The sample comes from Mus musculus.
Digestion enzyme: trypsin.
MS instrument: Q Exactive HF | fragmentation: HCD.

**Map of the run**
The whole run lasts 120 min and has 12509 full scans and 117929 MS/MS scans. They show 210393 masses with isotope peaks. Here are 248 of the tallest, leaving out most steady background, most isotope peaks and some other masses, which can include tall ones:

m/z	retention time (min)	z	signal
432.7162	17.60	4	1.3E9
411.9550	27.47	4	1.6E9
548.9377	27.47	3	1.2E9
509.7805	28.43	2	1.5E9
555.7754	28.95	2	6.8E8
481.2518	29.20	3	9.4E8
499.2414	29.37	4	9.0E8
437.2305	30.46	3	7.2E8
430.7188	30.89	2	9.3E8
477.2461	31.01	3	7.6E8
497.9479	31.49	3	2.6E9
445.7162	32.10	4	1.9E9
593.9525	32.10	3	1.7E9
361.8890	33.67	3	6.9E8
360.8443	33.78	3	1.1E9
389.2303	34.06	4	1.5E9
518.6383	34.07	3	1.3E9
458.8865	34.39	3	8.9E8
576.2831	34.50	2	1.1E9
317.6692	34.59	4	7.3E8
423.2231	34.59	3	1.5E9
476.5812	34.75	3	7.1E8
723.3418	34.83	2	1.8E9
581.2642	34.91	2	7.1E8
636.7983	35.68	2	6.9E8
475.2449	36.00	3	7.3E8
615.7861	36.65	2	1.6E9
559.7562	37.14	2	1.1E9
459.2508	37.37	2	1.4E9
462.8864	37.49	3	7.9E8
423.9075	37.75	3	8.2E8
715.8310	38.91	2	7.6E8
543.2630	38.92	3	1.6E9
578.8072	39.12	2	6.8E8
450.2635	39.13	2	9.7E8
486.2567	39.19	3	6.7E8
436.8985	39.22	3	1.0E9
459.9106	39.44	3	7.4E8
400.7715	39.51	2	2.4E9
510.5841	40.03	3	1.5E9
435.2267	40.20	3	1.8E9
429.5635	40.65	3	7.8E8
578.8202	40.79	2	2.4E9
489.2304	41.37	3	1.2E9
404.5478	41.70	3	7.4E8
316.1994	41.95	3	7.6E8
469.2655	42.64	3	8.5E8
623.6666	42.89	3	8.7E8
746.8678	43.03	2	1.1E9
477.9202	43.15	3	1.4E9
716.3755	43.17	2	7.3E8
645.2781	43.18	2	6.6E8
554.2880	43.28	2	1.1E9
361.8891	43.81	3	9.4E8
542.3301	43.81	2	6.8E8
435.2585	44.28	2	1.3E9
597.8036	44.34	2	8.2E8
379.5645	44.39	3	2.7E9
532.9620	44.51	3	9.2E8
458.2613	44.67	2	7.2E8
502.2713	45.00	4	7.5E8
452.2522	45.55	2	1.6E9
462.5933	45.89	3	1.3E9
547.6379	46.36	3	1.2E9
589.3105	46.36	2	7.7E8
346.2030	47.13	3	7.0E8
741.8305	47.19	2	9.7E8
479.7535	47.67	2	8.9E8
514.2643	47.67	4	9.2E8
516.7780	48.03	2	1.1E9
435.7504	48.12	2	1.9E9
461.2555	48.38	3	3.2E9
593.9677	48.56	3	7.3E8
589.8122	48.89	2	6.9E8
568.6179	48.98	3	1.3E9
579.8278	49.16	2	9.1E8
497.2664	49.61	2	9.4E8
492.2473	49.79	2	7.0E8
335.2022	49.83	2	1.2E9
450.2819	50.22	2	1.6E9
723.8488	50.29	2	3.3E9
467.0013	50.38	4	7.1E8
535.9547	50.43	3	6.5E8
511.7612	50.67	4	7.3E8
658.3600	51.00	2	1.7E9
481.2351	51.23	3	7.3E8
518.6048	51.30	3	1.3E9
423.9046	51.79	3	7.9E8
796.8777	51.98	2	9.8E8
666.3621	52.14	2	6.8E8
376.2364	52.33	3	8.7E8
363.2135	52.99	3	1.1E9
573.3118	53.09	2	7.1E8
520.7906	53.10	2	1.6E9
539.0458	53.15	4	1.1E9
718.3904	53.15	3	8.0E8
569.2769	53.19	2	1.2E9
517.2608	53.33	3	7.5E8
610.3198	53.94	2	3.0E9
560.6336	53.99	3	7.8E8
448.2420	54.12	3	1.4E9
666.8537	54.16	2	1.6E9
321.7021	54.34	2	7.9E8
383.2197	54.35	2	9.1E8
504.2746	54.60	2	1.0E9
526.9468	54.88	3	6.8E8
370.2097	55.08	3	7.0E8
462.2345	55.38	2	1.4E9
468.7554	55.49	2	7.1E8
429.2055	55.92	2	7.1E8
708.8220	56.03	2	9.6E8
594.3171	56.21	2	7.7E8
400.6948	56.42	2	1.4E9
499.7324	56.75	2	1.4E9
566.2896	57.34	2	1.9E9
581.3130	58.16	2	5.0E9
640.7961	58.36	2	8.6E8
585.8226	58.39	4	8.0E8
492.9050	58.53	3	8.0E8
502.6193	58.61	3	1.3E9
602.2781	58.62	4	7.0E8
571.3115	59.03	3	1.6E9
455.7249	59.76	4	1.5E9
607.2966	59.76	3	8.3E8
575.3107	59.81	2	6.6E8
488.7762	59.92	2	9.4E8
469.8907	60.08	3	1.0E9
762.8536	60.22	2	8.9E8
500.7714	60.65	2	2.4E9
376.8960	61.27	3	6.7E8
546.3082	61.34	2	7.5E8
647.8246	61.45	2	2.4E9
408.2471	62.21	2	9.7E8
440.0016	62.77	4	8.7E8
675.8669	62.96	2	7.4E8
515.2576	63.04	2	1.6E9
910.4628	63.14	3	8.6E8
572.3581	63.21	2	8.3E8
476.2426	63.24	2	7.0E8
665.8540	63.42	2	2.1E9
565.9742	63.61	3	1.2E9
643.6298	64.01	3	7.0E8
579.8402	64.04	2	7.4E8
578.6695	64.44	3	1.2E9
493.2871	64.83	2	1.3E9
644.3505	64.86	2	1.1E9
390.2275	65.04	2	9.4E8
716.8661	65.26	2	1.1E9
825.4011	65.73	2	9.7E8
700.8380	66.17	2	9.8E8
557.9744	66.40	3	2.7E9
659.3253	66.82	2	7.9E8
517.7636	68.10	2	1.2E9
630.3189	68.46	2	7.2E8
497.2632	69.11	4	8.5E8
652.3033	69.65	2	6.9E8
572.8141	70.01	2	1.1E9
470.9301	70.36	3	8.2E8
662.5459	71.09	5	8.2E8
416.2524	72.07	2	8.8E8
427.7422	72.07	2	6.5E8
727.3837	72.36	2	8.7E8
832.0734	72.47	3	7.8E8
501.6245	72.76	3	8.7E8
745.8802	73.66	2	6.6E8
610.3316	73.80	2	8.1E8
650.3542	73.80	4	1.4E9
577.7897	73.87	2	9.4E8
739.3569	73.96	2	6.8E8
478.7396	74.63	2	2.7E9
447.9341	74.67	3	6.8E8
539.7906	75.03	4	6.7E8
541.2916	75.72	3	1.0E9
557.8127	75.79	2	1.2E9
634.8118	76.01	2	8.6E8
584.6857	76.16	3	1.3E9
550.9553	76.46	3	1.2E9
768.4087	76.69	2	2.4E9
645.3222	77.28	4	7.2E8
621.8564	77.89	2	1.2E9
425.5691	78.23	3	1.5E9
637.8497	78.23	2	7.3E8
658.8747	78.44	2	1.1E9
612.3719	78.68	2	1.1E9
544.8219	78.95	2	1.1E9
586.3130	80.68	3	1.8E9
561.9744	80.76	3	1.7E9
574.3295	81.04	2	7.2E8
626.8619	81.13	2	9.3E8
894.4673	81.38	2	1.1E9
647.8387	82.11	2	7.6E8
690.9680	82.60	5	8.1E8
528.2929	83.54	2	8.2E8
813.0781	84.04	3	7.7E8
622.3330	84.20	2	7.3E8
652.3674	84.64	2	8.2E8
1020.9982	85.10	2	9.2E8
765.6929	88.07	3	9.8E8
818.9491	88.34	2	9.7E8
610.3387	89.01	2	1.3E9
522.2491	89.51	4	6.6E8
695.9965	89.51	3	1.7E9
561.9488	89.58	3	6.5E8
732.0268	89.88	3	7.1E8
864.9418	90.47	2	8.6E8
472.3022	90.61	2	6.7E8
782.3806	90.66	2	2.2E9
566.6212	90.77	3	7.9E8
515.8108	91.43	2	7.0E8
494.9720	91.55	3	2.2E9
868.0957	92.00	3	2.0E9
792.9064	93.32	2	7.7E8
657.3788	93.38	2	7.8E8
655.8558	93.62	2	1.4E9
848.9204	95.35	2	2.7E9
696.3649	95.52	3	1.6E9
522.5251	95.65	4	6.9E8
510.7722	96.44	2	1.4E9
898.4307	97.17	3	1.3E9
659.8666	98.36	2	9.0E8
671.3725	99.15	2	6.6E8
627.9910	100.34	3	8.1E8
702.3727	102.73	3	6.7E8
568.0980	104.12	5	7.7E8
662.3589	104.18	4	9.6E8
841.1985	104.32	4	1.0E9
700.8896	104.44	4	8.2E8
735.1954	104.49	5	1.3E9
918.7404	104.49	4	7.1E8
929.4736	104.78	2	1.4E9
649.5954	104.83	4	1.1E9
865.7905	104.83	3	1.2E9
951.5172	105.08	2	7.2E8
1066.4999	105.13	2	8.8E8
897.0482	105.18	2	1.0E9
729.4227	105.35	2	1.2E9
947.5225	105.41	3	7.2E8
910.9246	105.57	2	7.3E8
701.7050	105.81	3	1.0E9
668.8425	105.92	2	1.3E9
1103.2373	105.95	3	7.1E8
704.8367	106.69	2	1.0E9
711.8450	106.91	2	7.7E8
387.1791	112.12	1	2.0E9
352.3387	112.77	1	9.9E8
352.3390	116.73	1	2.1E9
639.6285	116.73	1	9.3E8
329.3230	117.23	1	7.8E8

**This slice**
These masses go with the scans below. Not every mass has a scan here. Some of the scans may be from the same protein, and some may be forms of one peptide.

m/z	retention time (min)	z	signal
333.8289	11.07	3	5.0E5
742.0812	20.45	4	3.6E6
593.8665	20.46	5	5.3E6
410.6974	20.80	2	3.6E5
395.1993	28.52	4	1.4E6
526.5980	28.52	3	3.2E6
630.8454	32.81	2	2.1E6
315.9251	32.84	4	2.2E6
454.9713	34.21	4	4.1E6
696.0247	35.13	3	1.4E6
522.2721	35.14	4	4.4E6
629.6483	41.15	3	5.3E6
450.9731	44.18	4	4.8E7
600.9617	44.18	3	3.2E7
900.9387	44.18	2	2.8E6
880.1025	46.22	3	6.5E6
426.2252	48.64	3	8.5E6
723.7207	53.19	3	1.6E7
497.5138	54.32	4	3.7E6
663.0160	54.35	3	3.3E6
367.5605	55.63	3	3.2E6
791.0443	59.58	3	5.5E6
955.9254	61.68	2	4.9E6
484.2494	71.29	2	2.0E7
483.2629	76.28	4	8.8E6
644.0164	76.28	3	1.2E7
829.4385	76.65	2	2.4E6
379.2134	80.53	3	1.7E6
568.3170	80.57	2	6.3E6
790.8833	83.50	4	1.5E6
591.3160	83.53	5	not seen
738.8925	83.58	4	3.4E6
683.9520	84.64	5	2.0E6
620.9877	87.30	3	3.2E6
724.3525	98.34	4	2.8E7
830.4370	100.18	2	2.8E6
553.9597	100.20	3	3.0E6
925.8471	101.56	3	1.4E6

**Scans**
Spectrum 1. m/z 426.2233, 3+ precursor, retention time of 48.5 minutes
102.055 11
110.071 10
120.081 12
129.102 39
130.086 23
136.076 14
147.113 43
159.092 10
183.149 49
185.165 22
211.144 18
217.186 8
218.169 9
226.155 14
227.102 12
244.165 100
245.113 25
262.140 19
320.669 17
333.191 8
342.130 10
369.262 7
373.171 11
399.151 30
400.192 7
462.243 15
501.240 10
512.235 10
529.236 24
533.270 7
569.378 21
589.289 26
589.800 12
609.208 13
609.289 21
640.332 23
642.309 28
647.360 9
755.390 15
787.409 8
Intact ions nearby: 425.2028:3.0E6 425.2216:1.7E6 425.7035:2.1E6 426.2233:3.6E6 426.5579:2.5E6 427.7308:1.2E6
Fragment assignments: Imm-E = 102.055, y1-18 = 129.102, y1-17 = 130.086, y1 = 147.113, a2 = 185.165, y2-17 = 245.113, y2 = 262.140, b3 = 369.262, y3-18 = 373.171, b5 = 569.378, y10(2+) = 589.289
Likeliest peptide: VLRISVCDEDK
How sure: firm
Protein: Double C2-like domain-containing protein alpha (Doc2a, Q7TNF0)

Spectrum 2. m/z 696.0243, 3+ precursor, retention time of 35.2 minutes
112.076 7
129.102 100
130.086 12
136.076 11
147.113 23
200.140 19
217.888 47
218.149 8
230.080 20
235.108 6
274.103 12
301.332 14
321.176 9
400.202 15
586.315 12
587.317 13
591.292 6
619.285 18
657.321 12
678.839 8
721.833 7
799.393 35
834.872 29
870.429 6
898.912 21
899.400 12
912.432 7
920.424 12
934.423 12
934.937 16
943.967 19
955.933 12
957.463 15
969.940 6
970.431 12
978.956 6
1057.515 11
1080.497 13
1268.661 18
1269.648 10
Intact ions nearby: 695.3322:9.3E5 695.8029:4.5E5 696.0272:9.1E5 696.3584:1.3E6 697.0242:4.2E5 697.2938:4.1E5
Fragment assignments: y1-18 = 129.102, y1-17 = 130.086, y1 = 147.113, b2 = 200.140, int. DAS = 274.103, y8(2+) = 400.202, y6 = 587.317, int. PSPEHA = 619.285, y8 = 799.393, y9 = 870.429, y19(2+) = 943.967, y10 = 957.463, y13 = 1268.661, b13-18 = 1269.648
Likeliest peptide: AKPSPEHAPTISAPDASGPQK
How sure: good
Protein: Peroxisomal biogenesis factor 19 (Pex19, Q8VCI5)

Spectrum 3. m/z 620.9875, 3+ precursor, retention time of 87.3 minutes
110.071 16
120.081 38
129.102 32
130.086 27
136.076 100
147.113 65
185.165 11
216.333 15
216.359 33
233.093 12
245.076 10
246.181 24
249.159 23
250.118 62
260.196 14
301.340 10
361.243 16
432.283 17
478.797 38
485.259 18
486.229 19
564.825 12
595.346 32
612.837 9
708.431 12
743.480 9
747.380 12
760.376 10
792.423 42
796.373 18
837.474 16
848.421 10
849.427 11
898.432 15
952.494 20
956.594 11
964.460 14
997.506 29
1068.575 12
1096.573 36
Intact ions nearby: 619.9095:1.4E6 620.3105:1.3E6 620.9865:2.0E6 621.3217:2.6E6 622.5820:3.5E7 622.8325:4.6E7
Fragment assignments: Imm-F = 120.081, y1-18 = 129.102, y1-17 = 130.086, Imm-Y = 136.076, y1 = 147.113, int. DE = 245.076, a2 = 250.118, y2 = 260.196, y3 = 361.243, y4 = 432.283, y5 = 595.346, y6 = 708.431, y13(2+) = 792.423, b6 = 796.373, y7 = 837.474, b14-17(2+) = 849.427, y8 = 952.494
Likeliest peptide: NYFRSQIDELYATIK
How sure: firm
Protein: Long-chain-fatty-acid--CoA ligase 1 (Acsl1, P41216)

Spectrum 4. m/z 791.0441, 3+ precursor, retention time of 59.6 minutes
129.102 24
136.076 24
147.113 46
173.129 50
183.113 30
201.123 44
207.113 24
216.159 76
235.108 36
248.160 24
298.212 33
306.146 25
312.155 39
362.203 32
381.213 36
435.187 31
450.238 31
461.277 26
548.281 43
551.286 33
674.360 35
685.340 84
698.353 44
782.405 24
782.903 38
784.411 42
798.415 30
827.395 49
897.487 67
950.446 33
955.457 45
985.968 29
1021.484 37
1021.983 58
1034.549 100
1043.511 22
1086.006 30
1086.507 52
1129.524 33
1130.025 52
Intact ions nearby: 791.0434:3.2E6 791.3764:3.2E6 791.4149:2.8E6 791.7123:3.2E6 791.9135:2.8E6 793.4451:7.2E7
Fragment assignments: y1-18 = 129.102, y1 = 147.113, a2 = 173.129, b2-18 = 183.113, b2 = 201.123, b3-18 = 312.155, y4 = 450.238, y5 = 551.286, y6 = 698.353, y7 = 827.395, y18(2+) = 950.446, y8 = 955.457, y19(2+) = 985.968, y20(2+) = 1021.484, y20(2+)+i = 1021.983, b11 = 1043.511, y21(2+) = 1086.006, y21(2+)+i = 1086.507, y22(2+) = 1129.524, y22(2+)+i = 1130.025
Likeliest peptide: LSEAAGRVGSDASSQQEFTSCLK
How sure: firm
Protein: Peroxisomal biogenesis factor 19 (Pex19, Q8VCI5)

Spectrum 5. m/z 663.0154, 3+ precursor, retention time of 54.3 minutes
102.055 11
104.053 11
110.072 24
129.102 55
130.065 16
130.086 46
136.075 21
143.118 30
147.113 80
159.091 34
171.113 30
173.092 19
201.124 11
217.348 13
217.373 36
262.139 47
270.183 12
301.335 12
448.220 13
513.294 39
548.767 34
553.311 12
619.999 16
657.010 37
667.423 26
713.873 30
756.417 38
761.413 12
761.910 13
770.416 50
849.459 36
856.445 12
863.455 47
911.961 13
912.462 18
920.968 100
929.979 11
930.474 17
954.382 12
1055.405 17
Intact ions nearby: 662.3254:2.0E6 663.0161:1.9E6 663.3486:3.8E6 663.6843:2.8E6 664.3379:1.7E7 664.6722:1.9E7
Fragment assignments: a1 = 102.055, y1-18 = 129.102, y1-17 = 130.086, int. GI-28 = 143.118, y1 = 147.113, Imm-W = 159.091, int. GI = 171.113, a2 = 173.092, int. SL = 201.124, y2 = 262.139, int. GIV = 270.183, y3 = 448.220, y14(3+) = 553.311, y16(3+) = 619.999, precursor-18(3+) = 657.010, b13(2+) = 713.873, b14-18(2+) = 761.413, b14-18(2+)+i = 761.910, b14(2+) = 770.416, b8 = 856.445, b15(2+) = 863.455, b16-18(2+) = 911.961, b16-17(2+) = 912.462, b16(2+) = 920.968
Likeliest peptide: EAELRSGIVRNNSLWDK
How sure: good
Protein: Long-chain-fatty-acid--CoA ligase 1 (Acsl1, P41216)

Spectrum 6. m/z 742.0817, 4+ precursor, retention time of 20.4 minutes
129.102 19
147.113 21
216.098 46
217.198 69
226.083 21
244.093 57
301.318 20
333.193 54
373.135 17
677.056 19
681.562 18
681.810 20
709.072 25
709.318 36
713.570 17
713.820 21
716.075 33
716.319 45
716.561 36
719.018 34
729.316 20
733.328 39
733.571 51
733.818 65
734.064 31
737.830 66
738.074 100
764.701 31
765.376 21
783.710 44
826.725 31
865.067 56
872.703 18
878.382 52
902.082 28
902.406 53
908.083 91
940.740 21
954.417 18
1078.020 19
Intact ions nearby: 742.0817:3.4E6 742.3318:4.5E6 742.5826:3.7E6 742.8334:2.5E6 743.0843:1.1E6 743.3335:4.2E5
Fragment assignments: y1-18 = 129.102, y1 = 147.113, a2 = 216.098, b2-18 = 226.083, b2 = 244.093, y2 = 333.193, b3 = 373.135, y25(4+) = 713.570, y25(4+)+i = 713.820, y19(3+) = 719.018, precursor-17(4+) = 737.830, precursor-17(4+)+i = 738.074, y20(3+) = 764.701, y21(3+) = 783.710, y22(3+) = 826.725, y23(3+) = 865.067, b24(3+) = 878.382, y24(3+) = 908.083, y19(2+) = 1078.020
Likeliest peptide: NEEDEGHSNSSPRHTEAAAAQREEWK
How sure: good
Protein: Heterogeneous nuclear ribonucleoprotein D0 (Hnrnpd, Q60668)

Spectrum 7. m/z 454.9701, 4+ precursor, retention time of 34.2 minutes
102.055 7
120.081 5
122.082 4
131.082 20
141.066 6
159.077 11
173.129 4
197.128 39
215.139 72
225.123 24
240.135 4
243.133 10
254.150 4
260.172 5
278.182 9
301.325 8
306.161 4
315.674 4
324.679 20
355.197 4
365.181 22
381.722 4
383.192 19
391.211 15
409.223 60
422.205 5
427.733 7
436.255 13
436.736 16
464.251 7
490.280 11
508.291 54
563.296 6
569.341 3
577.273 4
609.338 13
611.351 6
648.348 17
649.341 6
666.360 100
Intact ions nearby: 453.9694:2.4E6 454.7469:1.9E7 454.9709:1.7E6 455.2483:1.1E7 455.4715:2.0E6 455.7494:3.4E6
Fragment assignments: Imm-E = 102.055, Imm-F = 120.081, y4 = 422.205, b10(2+) = 577.273
Likeliest peptide: IDEFPRHGSNLEAM(+15.99)GK
How sure: tentative
Protein: Acetyl-CoA acetyltransferase, cytosolic (Acat2, Q8CAY6), if the peptide is right

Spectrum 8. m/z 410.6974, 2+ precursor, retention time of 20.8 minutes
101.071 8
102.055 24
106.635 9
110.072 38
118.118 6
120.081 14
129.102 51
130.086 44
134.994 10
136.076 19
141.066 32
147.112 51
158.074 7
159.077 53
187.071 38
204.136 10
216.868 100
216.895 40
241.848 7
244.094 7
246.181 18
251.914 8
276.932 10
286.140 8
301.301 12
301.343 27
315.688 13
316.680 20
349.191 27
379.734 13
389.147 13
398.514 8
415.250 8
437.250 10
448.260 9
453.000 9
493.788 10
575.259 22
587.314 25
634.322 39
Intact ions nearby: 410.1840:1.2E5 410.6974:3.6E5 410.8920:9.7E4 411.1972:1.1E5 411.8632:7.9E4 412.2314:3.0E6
Fragment assignments: Imm-E = 102.055, y1-18 = 129.102, y1-17 = 130.086, y1 = 147.112, a2 = 159.077, b2 = 187.071, b3 = 244.094, y2 = 246.181, int. GEV = 286.140, y3 = 349.191, int. GEVC = 389.147, y4 = 448.260, y6 = 634.322
Likeliest peptide: GEGEVCVK
How sure: firm
Protein: Long-chain-fatty-acid--CoA ligase 1 (Acsl1, P41216)

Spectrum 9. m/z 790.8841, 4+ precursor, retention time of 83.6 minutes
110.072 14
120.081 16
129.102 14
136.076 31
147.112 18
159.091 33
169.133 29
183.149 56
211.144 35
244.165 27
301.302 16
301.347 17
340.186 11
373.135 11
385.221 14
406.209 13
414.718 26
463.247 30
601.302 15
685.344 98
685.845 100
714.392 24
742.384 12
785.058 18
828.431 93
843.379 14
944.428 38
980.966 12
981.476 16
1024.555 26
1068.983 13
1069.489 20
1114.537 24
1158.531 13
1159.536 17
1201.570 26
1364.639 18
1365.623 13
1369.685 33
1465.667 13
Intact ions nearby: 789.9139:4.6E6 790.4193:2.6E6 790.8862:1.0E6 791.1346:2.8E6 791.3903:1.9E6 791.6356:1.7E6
Fragment assignments: Imm-H = 110.072, y1-18 = 129.102, Imm-Y = 136.076, y1 = 147.112, Imm-W = 159.091, int. NEE = 373.135, y3 = 385.221, b7-17(2+) = 406.209, b7(2+) = 414.718, b8(2+) = 463.247, b5 = 601.302, b6 = 714.392, b7 = 828.431, y7 = 843.379, y8 = 944.428, b9 = 1024.555, y18(2+) = 1068.983, y18(2+)+i = 1069.489, y10 = 1114.537, y20-17(2+) = 1158.531, y11 = 1201.570, y12 = 1364.639, y13 = 1465.667
Likeliest peptide: TQRNTLNPVWNEELTYSGITDDDITHK
How sure: firm
Protein: Double C2-like domain-containing protein alpha (Doc2a, Q7TNF0)

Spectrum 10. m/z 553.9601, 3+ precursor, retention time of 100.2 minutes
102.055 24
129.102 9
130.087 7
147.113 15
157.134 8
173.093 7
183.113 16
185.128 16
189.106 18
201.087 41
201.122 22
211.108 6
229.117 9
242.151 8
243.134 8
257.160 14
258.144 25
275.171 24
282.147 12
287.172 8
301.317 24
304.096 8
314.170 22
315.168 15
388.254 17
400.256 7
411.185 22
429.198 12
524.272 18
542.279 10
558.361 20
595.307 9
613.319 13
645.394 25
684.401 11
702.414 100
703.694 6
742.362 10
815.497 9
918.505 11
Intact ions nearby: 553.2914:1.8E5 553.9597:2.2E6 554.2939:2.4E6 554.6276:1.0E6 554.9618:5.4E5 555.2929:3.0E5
Fragment assignments: a1 = 102.055, y1-18 = 129.102, y1-17 = 130.087, y1 = 147.113, int. LA-28 = 157.134, int. AE-28 = 173.093, int. LA = 185.128, int. AE = 201.087, a2 = 201.122, b2-18 = 211.108, b2 = 229.117, int. IQ = 242.151, int. EL = 243.134, y2-18 = 257.160, y2-17 = 258.144, y2 = 275.171, b3-18 = 282.147, int. AEC = 304.096, int. AEL = 314.170, int. IGSG = 315.168, y3 = 388.254, b4-18 = 411.185, b4 = 429.198, b5 = 542.279, y5 = 558.361, b6-18 = 595.307, b6 = 613.319, y6 = 645.394, y7-18 = 684.401, y7 = 702.414, b7 = 742.362, y8 = 815.497, y9 = 918.505
Likeliest peptide: EVAELAECIGSGLIQK
How sure: firm
Protein: Long-chain-fatty-acid--CoA ligase 1 (Acsl1, P41216)

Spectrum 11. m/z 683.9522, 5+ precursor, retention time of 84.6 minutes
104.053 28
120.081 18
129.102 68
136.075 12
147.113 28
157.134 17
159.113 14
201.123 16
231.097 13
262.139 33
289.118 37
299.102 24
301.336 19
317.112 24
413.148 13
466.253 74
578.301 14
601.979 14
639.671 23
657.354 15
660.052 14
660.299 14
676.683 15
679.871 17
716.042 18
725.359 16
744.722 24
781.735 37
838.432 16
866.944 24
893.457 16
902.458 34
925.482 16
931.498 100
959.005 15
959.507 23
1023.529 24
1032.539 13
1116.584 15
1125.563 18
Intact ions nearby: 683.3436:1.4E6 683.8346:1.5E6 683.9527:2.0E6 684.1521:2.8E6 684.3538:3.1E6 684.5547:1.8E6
Fragment assignments: Imm-M = 104.053, y1-18 = 129.102, y1 = 147.113, a2 = 157.134, y2 = 262.139, int. PPCD = 413.148, y16(3+) = 578.301, y17(3+) = 601.979, y18(3+) = 639.671, y12(2+) = 679.871, b7 = 725.359, y21(3+) = 744.722, y15(2+) = 838.432, y16(2+) = 866.944, y17-18(2+) = 893.457, y17(2+) = 902.458, b9 = 925.482, y18(2+) = 959.005, y18(2+)+i = 959.507, y19(2+) = 1023.529, y9 = 1032.539, y21(2+) = 1116.584
Likeliest peptide: ALKPPCDLSMQSVEIAGTTDGIRRSAVLEDDK
How sure: good
Protein: Long-chain-fatty-acid--CoA ligase 1 (Acsl1, P41216)

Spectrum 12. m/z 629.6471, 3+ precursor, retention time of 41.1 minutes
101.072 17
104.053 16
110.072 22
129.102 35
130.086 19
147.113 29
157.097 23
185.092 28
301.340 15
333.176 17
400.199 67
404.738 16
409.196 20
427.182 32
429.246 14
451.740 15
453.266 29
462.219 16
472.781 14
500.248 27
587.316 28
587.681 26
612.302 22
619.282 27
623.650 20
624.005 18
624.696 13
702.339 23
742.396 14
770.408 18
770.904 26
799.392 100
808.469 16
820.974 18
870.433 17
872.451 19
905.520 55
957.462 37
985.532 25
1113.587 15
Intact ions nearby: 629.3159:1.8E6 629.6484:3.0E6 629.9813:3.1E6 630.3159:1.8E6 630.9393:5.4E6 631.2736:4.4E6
Against scan 2, this peptide measures about 199.13 Da lighter. The peaks in common include that scan's y1, y6, y8, y8(2+), y9 and y10.
Fragment assignments: Imm-Q = 101.072, Imm-H = 110.072, y1-18 = 129.102, y1-17 = 130.086, y1 = 147.113, a2 = 157.097, b2 = 185.092, y8(2+) = 400.199, b8(2+) = 409.196, y4 = 429.246, b10-18(2+) = 500.248, y6 = 587.316, b6 = 619.282, y7 = 702.339, y8 = 799.392, y9 = 870.433, y10 = 957.462
Likeliest peptide: PSPEHAPTISAPDASGPQK
How sure: firm
Protein: Peroxisomal biogenesis factor 19 (Pex19, Q8VCI5)

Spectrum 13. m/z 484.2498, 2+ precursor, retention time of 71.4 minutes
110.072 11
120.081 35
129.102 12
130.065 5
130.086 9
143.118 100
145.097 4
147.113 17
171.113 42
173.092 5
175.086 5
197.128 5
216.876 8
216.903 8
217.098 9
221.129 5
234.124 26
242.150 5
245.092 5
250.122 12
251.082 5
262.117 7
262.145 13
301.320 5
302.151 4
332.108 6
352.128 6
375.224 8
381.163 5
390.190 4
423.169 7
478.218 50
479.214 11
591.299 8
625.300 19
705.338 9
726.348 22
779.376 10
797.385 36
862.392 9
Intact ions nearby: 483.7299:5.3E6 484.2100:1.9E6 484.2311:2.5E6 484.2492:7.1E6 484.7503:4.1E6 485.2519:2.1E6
Fragment assignments: Imm-F = 120.081, y1-18 = 129.102, y1-17 = 130.086, a2 = 143.118, int. AT-28 = 145.097, y1 = 147.113, b2 = 171.113, int. AT = 173.092, b3 = 242.150, y3 = 375.224, y7-18(2+) = 390.190, int. ATFC = 423.169, y5 = 625.300, y6 = 726.348, y7-18 = 779.376, y7 = 797.385
Likeliest peptide: GLATFCLDK
How sure: firm
Protein: Membrane-associated progesterone receptor component 1 (Pgrmc1, O55022) (or a close relative)
Another precursor seems to contribute: NFNLPMCK (2+, m/z 483.73): y2 = 250.122, b2 = 262.117, y3 = 381.163, y4 = 478.218, y5 = 591.299, y6 = 705.338

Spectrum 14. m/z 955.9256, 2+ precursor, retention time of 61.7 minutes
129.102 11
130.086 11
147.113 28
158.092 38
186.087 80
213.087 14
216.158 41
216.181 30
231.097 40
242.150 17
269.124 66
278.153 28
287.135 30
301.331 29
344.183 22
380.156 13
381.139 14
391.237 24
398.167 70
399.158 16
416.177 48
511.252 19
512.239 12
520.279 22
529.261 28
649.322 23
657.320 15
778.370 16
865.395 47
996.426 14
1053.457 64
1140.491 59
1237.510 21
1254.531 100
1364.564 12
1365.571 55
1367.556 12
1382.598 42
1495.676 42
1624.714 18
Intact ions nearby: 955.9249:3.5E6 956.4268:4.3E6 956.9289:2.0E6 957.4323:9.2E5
Fragment assignments: y1-18 = 129.102, y1-17 = 130.086, y1 = 147.113, a2 = 158.092, b2 = 186.087, int. TE-18 = 213.087, int. TE = 231.097, int. LQ = 242.150, b3-18 = 269.124, y2 = 278.153, b3 = 287.135, int. TEL = 344.183, y3 = 391.237, b4-18 = 398.167, b4 = 416.177, b5-18 = 511.252, b5-17 = 512.239, y4 = 520.279, b5 = 529.261, y5 = 649.322, b6 = 657.320, y6 = 778.370, y7 = 865.395, y9 = 1053.457, y10 = 1140.491, y11-17 = 1237.510, y11 = 1254.531, y12-17 = 1365.571, y12 = 1382.598, y13 = 1495.676, y14 = 1624.714
Likeliest peptide: NATELQNSGMSEEELMK
How sure: firm
Protein: Peroxisomal biogenesis factor 19 (Pex19, Q8VCI5)

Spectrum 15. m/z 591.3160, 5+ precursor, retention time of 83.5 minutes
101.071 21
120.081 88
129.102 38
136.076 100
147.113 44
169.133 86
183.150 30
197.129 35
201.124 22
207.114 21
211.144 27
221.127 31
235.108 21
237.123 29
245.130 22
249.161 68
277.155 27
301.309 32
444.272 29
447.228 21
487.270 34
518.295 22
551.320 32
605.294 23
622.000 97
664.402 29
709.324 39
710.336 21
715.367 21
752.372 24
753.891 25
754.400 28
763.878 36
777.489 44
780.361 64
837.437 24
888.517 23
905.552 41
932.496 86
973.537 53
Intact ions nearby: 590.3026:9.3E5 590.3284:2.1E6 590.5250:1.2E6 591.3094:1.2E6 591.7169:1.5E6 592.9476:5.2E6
Fragment assignments: Imm-Q = 101.071, Imm-F = 120.081, y1-18 = 129.102, Imm-Y = 136.076, y1 = 147.113, int. PV-28 = 169.133, int. LP-28 = 183.150, int. PV = 197.129, int. LP = 211.144, int. PF = 245.130, b8(2+) = 447.228, y16(3+) = 622.000, b6 = 709.324, b13-17(2+) = 715.367, a7 = 752.372, y13(2+) = 753.891, y13(2+)+i = 754.400, b7 = 780.361, y16(2+) = 932.496
Likeliest peptide: RPPDNEALPVPFLHAQRYVSGYGLQK
How sure: tentative
Protein: GPI-anchor transamidase component PIGT (Pigt, Q8BXQ2), if the peptide is right
Another precursor seems to contribute: LYQLLIQYK (2+, m/z 591.35): b2 = 277.155, b4 = 518.295, y4 = 551.320, y5 = 664.402, y6 = 777.489

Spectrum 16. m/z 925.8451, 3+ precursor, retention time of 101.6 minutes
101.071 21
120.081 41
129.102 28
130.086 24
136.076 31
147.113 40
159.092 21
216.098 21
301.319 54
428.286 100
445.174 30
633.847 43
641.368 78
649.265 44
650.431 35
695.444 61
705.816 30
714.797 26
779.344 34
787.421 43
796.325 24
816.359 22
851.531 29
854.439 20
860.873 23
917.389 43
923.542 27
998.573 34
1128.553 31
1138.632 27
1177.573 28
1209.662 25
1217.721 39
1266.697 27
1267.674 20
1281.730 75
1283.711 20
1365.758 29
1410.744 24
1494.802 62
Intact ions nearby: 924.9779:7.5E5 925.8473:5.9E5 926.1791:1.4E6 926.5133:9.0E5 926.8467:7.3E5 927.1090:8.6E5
Fragment assignments: Imm-Q = 101.071, y1-18 = 129.102, y1-17 = 130.086, y1 = 147.113, Imm-W = 159.092, int. SQ = 216.098, y4 = 428.286, b12(2+) = 633.847, y13(2+) = 641.368, b6 = 650.431, y7 = 695.444, b15-18(2+) = 787.421, y9 = 851.531, b8 = 923.542, y10 = 998.573, b10 = 1138.632, b11 = 1209.662, y13-64 = 1217.721, b12 = 1266.697, y13 = 1281.730, b13 = 1365.758, y14 = 1410.744, b14 = 1494.802
Likeliest peptide: PLARIVSWSQAGVEPSVM(+15.99)GVGPIPAIK
How sure: good
Protein: Acetyl-CoA acetyltransferase, cytosolic (Acat2, Q8CAY6)

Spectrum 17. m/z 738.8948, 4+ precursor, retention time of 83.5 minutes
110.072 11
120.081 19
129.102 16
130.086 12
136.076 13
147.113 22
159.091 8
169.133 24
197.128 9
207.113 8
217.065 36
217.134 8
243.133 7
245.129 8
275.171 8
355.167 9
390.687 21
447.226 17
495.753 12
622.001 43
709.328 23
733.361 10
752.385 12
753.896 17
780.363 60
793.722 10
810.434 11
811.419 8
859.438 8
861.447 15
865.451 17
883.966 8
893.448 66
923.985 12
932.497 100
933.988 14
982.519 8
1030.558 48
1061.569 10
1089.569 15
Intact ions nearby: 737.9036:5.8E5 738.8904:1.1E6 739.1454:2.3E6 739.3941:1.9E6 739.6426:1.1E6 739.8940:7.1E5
Fragment assignments: Imm-H = 110.072, Imm-F = 120.081, y1-18 = 129.102, y1-17 = 130.086, Imm-Y = 136.076, y1 = 147.113, int. PV-28 = 169.133, int. PV = 197.128, int. PF-28 = 217.134, int. PF = 245.129, y2 = 275.171, b6(2+) = 355.167, b7(2+) = 390.687, b8(2+) = 447.226, b9(2+) = 495.753, y16(3+) = 622.001, b6 = 709.328, y13(2+) = 753.896, b7 = 780.363, y14(2+) = 810.434, a8 = 865.451, y15(2+) = 883.966, b8 = 893.448, y16-17(2+) = 923.985, y16(2+) = 932.497, y18(2+) = 1030.558, a10 = 1061.569, b10 = 1089.569
Likeliest peptide: RPPDNEALPVPFLHAQRYVSGYGLQK
How sure: good
Protein: GPI-anchor transamidase component PIGT (Pigt, Q8BXQ2)

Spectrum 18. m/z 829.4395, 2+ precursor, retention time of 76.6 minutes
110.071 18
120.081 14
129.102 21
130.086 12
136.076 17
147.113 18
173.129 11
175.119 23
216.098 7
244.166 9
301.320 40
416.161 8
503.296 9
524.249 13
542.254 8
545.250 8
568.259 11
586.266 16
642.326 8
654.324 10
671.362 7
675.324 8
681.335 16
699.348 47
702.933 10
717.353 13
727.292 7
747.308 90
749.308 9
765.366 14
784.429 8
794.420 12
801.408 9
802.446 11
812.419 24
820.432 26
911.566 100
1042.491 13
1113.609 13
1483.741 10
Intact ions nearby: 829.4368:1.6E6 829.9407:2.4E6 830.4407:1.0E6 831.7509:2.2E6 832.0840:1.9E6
Fragment assignments: y1 = 175.119, y5 = 503.296, b4 = 545.250, b6 = 747.308, precursor-18(2+) = 820.432, y9 = 911.566, b9 = 1042.491, y11 = 1113.609, b14 = 1483.741
Likeliest peptide: (+42.01)-MNTRSDPVVIVSAAR
How sure: good
Protein: a variant or close relative of Acetyl-CoA acetyltransferase, cytosolic (Acat2, Q8CAY6)

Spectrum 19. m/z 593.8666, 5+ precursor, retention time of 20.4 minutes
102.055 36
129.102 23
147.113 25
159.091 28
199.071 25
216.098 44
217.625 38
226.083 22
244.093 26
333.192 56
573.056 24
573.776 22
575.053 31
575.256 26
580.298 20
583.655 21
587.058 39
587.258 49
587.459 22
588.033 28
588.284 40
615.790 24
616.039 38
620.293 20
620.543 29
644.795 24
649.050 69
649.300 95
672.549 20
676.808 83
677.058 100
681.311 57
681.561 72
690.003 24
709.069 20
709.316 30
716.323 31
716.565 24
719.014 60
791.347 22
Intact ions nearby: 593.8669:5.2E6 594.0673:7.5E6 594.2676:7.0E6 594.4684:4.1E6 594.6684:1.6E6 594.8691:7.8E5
The same neutral mass as scan 6, at another charge and at about the same time. The peaks in common include scan 6's b2, y1, y2 and y19(3+).
Fragment assignments: Imm-E = 102.055, y1-18 = 129.102, y1 = 147.113, Imm-W = 159.091, a2 = 216.098, b2-18 = 226.083, b2 = 244.093, y2 = 333.192, y10(2+) = 580.298, y18(3+) = 690.003, y19(3+) = 719.014
Likeliest peptide: NEEDEGHSNSSPRHTEAAAAQREEWK
How sure: tentative
Protein: Heterogeneous nuclear ribonucleoprotein D0 (Hnrnpd, Q60668), if the peptide is right

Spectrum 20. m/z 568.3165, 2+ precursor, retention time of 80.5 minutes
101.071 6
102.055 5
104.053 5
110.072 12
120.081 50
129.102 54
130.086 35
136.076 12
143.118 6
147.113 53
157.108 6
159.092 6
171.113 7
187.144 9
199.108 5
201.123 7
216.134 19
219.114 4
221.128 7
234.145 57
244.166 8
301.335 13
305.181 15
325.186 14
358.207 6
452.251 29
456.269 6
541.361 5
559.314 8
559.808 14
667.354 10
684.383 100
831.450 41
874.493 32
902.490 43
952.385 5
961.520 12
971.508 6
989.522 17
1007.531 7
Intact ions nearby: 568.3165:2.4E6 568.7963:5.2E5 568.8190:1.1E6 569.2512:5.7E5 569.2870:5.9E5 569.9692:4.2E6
Fragment assignments: Imm-F = 120.081, y1-18 = 129.102, y1-17 = 130.086, y1 = 147.113, Imm-W = 159.092, y2-18 = 216.134, int. FA = 219.114, y2 = 234.145, y3 = 305.181, y4 = 452.251, b3 = 456.269, precursor-18(2+) = 559.314, precursor-17(2+) = 559.808, b5-17 = 667.354, b5 = 684.383, b6 = 831.450, a7 = 874.493, b7 = 902.490, y8-18 = 961.520, b8-18 = 971.508, b8 = 989.522
Likeliest peptide: RWLLDFASK
How sure: firm
Protein: Long-chain-fatty-acid--CoA ligase 1 (Acsl1, P41216)

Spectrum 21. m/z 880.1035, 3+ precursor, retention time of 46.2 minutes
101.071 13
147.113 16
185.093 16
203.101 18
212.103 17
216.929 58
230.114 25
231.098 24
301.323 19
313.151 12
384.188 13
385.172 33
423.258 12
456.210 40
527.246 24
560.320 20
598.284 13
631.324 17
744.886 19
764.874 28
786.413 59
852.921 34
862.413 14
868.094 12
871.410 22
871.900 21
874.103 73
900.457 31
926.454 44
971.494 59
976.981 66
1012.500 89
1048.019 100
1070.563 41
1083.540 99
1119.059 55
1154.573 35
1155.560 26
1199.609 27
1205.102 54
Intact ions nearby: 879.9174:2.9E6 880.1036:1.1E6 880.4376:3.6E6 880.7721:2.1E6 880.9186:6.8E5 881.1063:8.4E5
Fragment assignments: -
Likeliest peptide: unassigned
Some peaks fit a peptide that may have been co-isolated: TESNQEVANPEHYIK (2+, m/z 879.92): y1 = 147.113, b2 = 231.098, y3 = 423.258, y4 = 560.320, y6 = 786.413, y7 = 900.457, y8 = 971.494, y9 = 1070.563, y10 = 1199.609

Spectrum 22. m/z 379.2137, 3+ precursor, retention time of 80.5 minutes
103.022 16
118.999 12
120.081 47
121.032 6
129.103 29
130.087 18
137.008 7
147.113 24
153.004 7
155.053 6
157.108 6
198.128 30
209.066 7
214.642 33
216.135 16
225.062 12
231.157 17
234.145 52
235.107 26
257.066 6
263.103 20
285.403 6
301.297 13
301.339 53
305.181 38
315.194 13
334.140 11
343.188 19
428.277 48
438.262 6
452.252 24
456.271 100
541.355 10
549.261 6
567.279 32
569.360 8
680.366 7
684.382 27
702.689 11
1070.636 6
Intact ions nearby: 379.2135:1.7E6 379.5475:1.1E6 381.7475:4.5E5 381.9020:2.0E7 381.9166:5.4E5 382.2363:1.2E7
The same neutral mass as scan 20, in a different charge state and at about the same time. Recurring here: scan 20's b3, b5, y1, y2, y3 and y4.
Fragment assignments: Imm-F = 120.081, y1-18 = 129.103, y1-17 = 130.087, y1 = 147.113, y2-18 = 216.135, y2 = 234.145, int. DF-28 = 235.107, int. DF = 263.103, y3 = 305.181, a2 = 315.194, int. DFA = 334.140, b2 = 343.188, a3 = 428.277, b3-18 = 438.262, y4 = 452.252, b3 = 456.271, y5-18 = 549.261, y5 = 567.279, b4 = 569.360, y6 = 680.366, b5 = 684.382
Likeliest peptide: RWLLDFASK
How sure: firm
Protein: Long-chain-fatty-acid--CoA ligase 1 (Acsl1, P41216)

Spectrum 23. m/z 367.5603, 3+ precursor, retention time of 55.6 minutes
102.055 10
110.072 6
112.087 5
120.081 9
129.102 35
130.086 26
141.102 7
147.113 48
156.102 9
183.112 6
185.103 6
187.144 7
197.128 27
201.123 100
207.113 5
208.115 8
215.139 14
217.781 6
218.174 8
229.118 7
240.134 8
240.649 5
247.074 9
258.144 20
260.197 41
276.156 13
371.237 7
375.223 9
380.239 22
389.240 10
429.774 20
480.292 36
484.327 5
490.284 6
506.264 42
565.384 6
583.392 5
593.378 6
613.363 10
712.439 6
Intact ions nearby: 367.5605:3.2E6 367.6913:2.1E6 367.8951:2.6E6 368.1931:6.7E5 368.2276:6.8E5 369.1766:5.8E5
Fragment assignments: a1 = 102.055, Imm-R-17 = 112.087, y1-18 = 129.102, y1-17 = 130.086, y1 = 147.113, a2 = 215.139, b4-18(2+) = 240.649, y2-18 = 258.144, y2 = 276.156, y6-18(2+) = 371.237, y6(2+) = 380.239, y3 = 389.240, y7(2+) = 429.774, b4-18 = 480.292, int. RLTI = 484.327, y4 = 490.284, b5-18 = 593.378, b6 = 712.439
Likeliest peptide: ELVRLTIEK
How sure: firm
Protein: CRK SH3-binding GNRP (Rapgef1, Q3UHC1)

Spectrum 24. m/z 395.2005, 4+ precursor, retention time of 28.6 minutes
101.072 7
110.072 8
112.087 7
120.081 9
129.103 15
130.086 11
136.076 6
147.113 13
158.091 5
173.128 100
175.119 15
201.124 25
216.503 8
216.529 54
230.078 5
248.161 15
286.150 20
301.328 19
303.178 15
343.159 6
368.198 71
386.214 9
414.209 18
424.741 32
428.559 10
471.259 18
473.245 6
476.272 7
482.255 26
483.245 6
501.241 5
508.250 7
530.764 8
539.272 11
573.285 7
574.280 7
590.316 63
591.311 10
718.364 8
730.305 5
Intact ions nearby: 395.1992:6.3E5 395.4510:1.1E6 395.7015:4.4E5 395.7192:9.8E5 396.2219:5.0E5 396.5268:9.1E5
Fragment assignments: Imm-Q = 101.072, Imm-R-17 = 112.087, Imm-F = 120.081, y1-17 = 158.091, y1 = 175.119, b2 = 286.150, int. NDI = 343.159, y6(2+) = 368.198, a3 = 386.214, b3 = 414.209, y7(2+) = 424.741, y8-18(2+) = 473.245, y8(2+) = 482.255, b4 = 501.241, y4 = 508.250, y9-17(2+) = 530.764, y9(2+) = 539.272, y10-17(2+) = 574.280, y6-17 = 718.364, b6 = 730.305
Likeliest peptide: REQSNDIARGFER
How sure: firm
Protein: Chromobox protein homolog 5 (Cbx5, Q61686)

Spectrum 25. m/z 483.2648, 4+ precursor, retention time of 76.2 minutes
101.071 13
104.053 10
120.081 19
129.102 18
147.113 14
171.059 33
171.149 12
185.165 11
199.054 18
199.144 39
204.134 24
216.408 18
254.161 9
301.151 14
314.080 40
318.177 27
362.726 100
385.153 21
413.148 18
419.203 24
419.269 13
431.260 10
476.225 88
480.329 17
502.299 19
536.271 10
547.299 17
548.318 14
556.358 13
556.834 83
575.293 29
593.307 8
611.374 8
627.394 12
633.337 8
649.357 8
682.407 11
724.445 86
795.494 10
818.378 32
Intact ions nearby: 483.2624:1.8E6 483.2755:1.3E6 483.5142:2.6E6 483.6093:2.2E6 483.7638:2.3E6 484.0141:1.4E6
Fragment assignments: Imm-Q = 101.071, Imm-M = 104.053, Imm-F = 120.081, y1-18 = 129.102, y1 = 147.113, y2 = 204.134, int. PR = 254.161, y3-17 = 301.151, y3 = 318.177, b3 = 419.203, y4 = 431.260, b4 = 476.225, int. PRIL = 480.329, y5 = 502.299, b9(2+) = 536.271, a5 = 547.299, y10-17(2+) = 548.318, y10(2+) = 556.834, b5 = 575.293, int. PRILM = 611.374, y6 = 633.337, b11(2+) = 649.357, int. PRILMA = 682.407, b7 = 818.378
Likeliest peptide: RFDGVQDPRILMAINGK
How sure: firm
Protein: Membrane-associated progesterone receptor component 1 (Pgrmc1, O55022)

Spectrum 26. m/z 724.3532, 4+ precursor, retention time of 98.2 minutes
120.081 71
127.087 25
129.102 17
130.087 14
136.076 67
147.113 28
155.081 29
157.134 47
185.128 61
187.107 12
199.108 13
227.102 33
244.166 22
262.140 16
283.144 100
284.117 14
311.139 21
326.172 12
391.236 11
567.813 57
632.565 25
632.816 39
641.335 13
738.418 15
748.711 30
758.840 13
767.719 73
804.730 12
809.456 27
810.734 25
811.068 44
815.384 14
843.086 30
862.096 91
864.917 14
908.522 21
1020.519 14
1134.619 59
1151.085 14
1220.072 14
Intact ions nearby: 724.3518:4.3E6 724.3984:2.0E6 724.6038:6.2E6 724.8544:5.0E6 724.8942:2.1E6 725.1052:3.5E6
Fragment assignments: Imm-F = 120.081, int. GP-28 = 127.087, y1-18 = 129.102, y1-17 = 130.087, Imm-Y = 136.076, y1 = 147.113, int. GP = 155.081, int. PE-28 = 199.108, int. PE = 227.102, y2 = 262.140, a2 = 283.144, b2 = 311.139, y24(4+) = 632.565, y12-17(2+) = 632.816, y12(2+) = 641.335, y21(3+) = 748.711, y22(3+) = 767.719, y23(3+) = 810.734, y23(3+)+i = 811.068, y24(3+) = 843.086, y25(3+) = 862.096, y22(2+) = 1151.085
Likeliest peptide: FYGPEGPYGVFAGRDASRGLATFCLDK
How sure: good
Protein: Membrane-associated progesterone receptor component 1 (Pgrmc1, O55022)
Another precursor seems to contribute: ALEPEVAALYFPK (2+, m/z 724.40): b2 = 185.128, y2 = 244.166, y3 = 391.236, y6 = 738.418, y7 = 809.456, y8 = 908.522, y10 = 1134.619

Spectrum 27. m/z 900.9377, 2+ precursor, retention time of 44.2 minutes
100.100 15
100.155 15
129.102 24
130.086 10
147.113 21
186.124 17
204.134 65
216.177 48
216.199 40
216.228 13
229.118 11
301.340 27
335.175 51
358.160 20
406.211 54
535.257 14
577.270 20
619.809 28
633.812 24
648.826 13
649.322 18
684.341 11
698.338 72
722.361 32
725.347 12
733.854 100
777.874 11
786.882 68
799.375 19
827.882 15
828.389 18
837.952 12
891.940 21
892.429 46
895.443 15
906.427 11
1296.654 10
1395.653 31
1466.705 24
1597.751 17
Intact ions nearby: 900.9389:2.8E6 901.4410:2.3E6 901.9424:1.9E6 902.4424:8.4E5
Fragment assignments: y1-18 = 129.102, y1-17 = 130.086, y1 = 147.113, y2-18 = 186.124, y2 = 204.134, b2 = 229.118, y3 = 335.175, b3 = 358.160, y4 = 406.211, y5 = 535.257, b10(2+) = 577.270, b11(2+) = 633.812, y12(2+) = 648.826, y12(2+)+i = 649.322, b12(2+) = 698.338, y13(2+) = 722.361, b13-17(2+) = 725.347, b13(2+) = 733.854, y14-18(2+) = 777.874, y14(2+) = 786.882, b14(2+) = 799.375, b15(2+) = 827.882, b15(2+)+i = 828.389, precursor-18(2+) = 891.940, precursor-17(2+) = 892.429, b7 = 895.443, y9 = 906.427, y12 = 1296.654, b12 = 1395.653, b13 = 1466.705, b14 = 1597.751
Likeliest peptide: IDEFPRHGSNLEAMGK
How sure: firm
Protein: Acetyl-CoA acetyltransferase, cytosolic (Acat2, Q8CAY6)

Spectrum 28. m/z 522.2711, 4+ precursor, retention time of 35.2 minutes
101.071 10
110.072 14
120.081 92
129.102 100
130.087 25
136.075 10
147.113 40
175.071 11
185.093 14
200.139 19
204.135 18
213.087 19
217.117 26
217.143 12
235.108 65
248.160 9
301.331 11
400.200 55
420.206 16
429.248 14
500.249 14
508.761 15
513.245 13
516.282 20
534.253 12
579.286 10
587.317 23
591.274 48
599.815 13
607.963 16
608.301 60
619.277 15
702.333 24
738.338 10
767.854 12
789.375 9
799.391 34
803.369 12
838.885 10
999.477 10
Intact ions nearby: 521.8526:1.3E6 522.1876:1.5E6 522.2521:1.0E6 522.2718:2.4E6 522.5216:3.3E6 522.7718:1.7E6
Same neutral mass as scan 2, at another charge and at about the same time. The peaks in common include that scan's b2, y1, y6, y8 and y8(2+).
Fragment assignments: Imm-Q = 101.071, Imm-H = 110.072, y1-18 = 129.102, y1-17 = 130.087, y1 = 147.113, b2 = 200.139, y8(2+) = 400.200, y4 = 429.248, b10-17(2+) = 500.249, b10(2+) = 508.761, y5 = 516.282, y6 = 587.317, b12-18(2+) = 599.815, y7 = 702.333, y8 = 799.391, b10-17 = 999.477
Likeliest peptide: AKPSPEHAPTISAPDASGPQK
How sure: good
Protein: Peroxisomal biogenesis factor 19 (Pex19, Q8VCI5)

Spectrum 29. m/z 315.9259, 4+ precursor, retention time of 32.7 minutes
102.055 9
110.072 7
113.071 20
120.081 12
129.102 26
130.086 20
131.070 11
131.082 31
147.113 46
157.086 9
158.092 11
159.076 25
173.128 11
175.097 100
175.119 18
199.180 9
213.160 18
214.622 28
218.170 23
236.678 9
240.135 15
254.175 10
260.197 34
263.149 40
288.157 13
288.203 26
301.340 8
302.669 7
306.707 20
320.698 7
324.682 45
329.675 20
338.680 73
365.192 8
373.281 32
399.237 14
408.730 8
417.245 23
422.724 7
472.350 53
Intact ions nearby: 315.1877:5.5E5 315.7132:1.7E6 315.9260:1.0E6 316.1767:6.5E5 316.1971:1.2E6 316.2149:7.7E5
Fragment assignments: Imm-E = 102.055, Imm-F = 120.081, y1-17 = 158.092, y1 = 175.119, b3(2+) = 214.622, b4(2+) = 288.157, y2 = 288.203, b5-18(2+) = 329.675, b5(2+) = 338.680, y3-18 = 399.237, y3 = 417.245, b7(2+) = 422.724
Likeliest peptide: RRDFTPAELR
How sure: firm
Protein: Membrane-associated progesterone receptor component 1 (Pgrmc1, O55022)

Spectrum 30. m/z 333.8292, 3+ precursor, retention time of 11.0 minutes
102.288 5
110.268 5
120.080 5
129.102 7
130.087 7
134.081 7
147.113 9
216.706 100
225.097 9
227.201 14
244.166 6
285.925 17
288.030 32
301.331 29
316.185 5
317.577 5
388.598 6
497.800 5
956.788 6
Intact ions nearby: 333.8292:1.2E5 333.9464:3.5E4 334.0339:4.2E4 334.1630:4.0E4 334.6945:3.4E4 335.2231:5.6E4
Fragment assignments: -
Likeliest peptide: no peptide assigned

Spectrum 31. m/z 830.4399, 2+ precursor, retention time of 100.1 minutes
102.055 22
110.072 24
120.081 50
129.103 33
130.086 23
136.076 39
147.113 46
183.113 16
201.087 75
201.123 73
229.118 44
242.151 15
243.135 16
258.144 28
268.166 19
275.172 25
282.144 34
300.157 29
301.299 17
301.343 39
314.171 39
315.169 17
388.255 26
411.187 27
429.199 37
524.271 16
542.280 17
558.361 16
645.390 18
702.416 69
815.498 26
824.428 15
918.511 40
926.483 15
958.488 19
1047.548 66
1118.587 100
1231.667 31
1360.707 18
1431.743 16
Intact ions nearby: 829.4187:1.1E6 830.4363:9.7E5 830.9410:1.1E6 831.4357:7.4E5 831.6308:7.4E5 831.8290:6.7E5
Same neutral mass as scan 10, at another charge and at about the same time. Shared peaks include that scan's y1, y2, y3, y5, y6, y7, y8 and y9.
Fragment assignments: a1 = 102.055, y1-18 = 129.103, y1-17 = 130.086, y1 = 147.113, int. AE = 201.087, a2 = 201.123, b2 = 229.118, int. IQ = 242.151, int. EL = 243.135, y2-17 = 258.144, y2 = 275.172, b3-18 = 282.144, b3 = 300.157, int. AEL = 314.171, y3 = 388.255, b4-18 = 411.187, b4 = 429.199, y10(2+) = 524.271, b5 = 542.280, y5 = 558.361, y6 = 645.390, y7 = 702.416, y8 = 815.498, y9 = 918.511, y10 = 1047.548, y11 = 1118.587, y12 = 1231.667, y13 = 1360.707, y14 = 1431.743
Likeliest peptide: EVAELAECIGSGLIQK
How sure: good
Protein: Long-chain-fatty-acid--CoA ligase 1 (Acsl1, P41216)

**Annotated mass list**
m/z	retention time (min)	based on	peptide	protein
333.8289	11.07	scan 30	not assigned	-
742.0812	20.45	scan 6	NEEDEGHSNSSPRHTEAAAAQREEWK	Hnrnpd
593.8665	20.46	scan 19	NEEDEGHSNSSPRHTEAAAAQREEWK (uncertain)	Hnrnpd, if the peptide is right
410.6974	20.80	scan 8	GEGEVCVK	Acsl1
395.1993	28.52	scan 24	REQSNDIARGFER	Cbx5
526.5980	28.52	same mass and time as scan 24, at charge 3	REQSNDIARGFER	Cbx5
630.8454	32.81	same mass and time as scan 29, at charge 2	RRDFTPAELR	Pgrmc1
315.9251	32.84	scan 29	RRDFTPAELR	Pgrmc1
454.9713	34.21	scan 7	IDEFPRHGSNLEAM(+15.99)GK (uncertain)	Acat2, if the peptide is right
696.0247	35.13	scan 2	AKPSPEHAPTISAPDASGPQK	Pex19
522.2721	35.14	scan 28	AKPSPEHAPTISAPDASGPQK	Pex19
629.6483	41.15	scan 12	PSPEHAPTISAPDASGPQK	Pex19
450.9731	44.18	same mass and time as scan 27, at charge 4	IDEFPRHGSNLEAMGK	Acat2
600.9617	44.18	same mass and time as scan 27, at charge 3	IDEFPRHGSNLEAMGK	Acat2
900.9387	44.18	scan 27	IDEFPRHGSNLEAMGK	Acat2
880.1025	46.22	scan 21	not assigned	-
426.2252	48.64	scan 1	VLRISVCDEDK	Doc2a
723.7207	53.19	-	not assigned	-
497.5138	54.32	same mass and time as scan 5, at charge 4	EAELRSGIVRNNSLWDK	Acsl1
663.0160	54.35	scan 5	EAELRSGIVRNNSLWDK	Acsl1
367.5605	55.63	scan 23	ELVRLTIEK	Rapgef1
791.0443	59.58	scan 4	LSEAAGRVGSDASSQQEFTSCLK	Pex19
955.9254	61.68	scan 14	NATELQNSGMSEEELMK	Pex19
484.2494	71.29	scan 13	GLATFCLDK	Pgrmc1 (or a close relative)
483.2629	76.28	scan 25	RFDGVQDPRILMAINGK	Pgrmc1
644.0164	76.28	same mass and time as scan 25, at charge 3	RFDGVQDPRILMAINGK	Pgrmc1
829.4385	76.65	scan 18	(+42.01)-MNTRSDPVVIVSAAR	a variant or close relative of Acat2
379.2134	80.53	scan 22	RWLLDFASK	Acsl1
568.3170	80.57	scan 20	RWLLDFASK	Acsl1
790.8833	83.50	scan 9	TQRNTLNPVWNEELTYSGITDDDITHK	Doc2a
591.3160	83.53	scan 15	RPPDNEALPVPFLHAQRYVSGYGLQK (uncertain)	Pigt, if the peptide is right
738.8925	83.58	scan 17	RPPDNEALPVPFLHAQRYVSGYGLQK	Pigt
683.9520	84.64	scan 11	ALKPPCDLSMQSVEIAGTTDGIRRSAVLEDDK	Acsl1
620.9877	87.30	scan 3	NYFRSQIDELYATIK	Acsl1
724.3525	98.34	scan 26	FYGPEGPYGVFAGRDASRGLATFCLDK	Pgrmc1
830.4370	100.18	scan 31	EVAELAECIGSGLIQK	Acsl1
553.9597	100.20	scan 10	EVAELAECIGSGLIQK	Acsl1
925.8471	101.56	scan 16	PLARIVSWSQAGVEPSVM(+15.99)GVGPIPAIK	Acat2

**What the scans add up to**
- Scans 1 and 9: 2 peptides of Double C2-like domain-containing protein alpha (Doc2a, Q7TNF0). These scans cover residues 152-189 of its 405 residues.
- Scans 2, 4, 12, 14 and 28: 4 peptides of Peroxisomal biogenesis factor 19 (Pex19, Q8VCI5). These scans cover residues 32-52, 108-130 and 139-155 of its 299 residues.
- Scans 3, 5, 8, 10, 11, 20, 22 and 31: 6 peptides of Long-chain-fatty-acid--CoA ligase 1 (Acsl1, P41216). These scans cover residues 50-81, 126-141, 388-396, 399-415, 505-512 and 684-698 of its 699 residues.
- Scans 13, 25, 26 and 29: 4 peptides of Membrane-associated progesterone receptor component 1 (Pgrmc1, O55022). These scans cover residues 70-96 and 106-132 of its 195 residues. 1 of the peptides could also come from a close relative.
- Scans 16, 18 and 27: 3 peptides of Acetyl-CoA acetyltransferase, cytosolic (Acat2, Q8CAY6) or of its close relatives. Scan 7 may belong here too.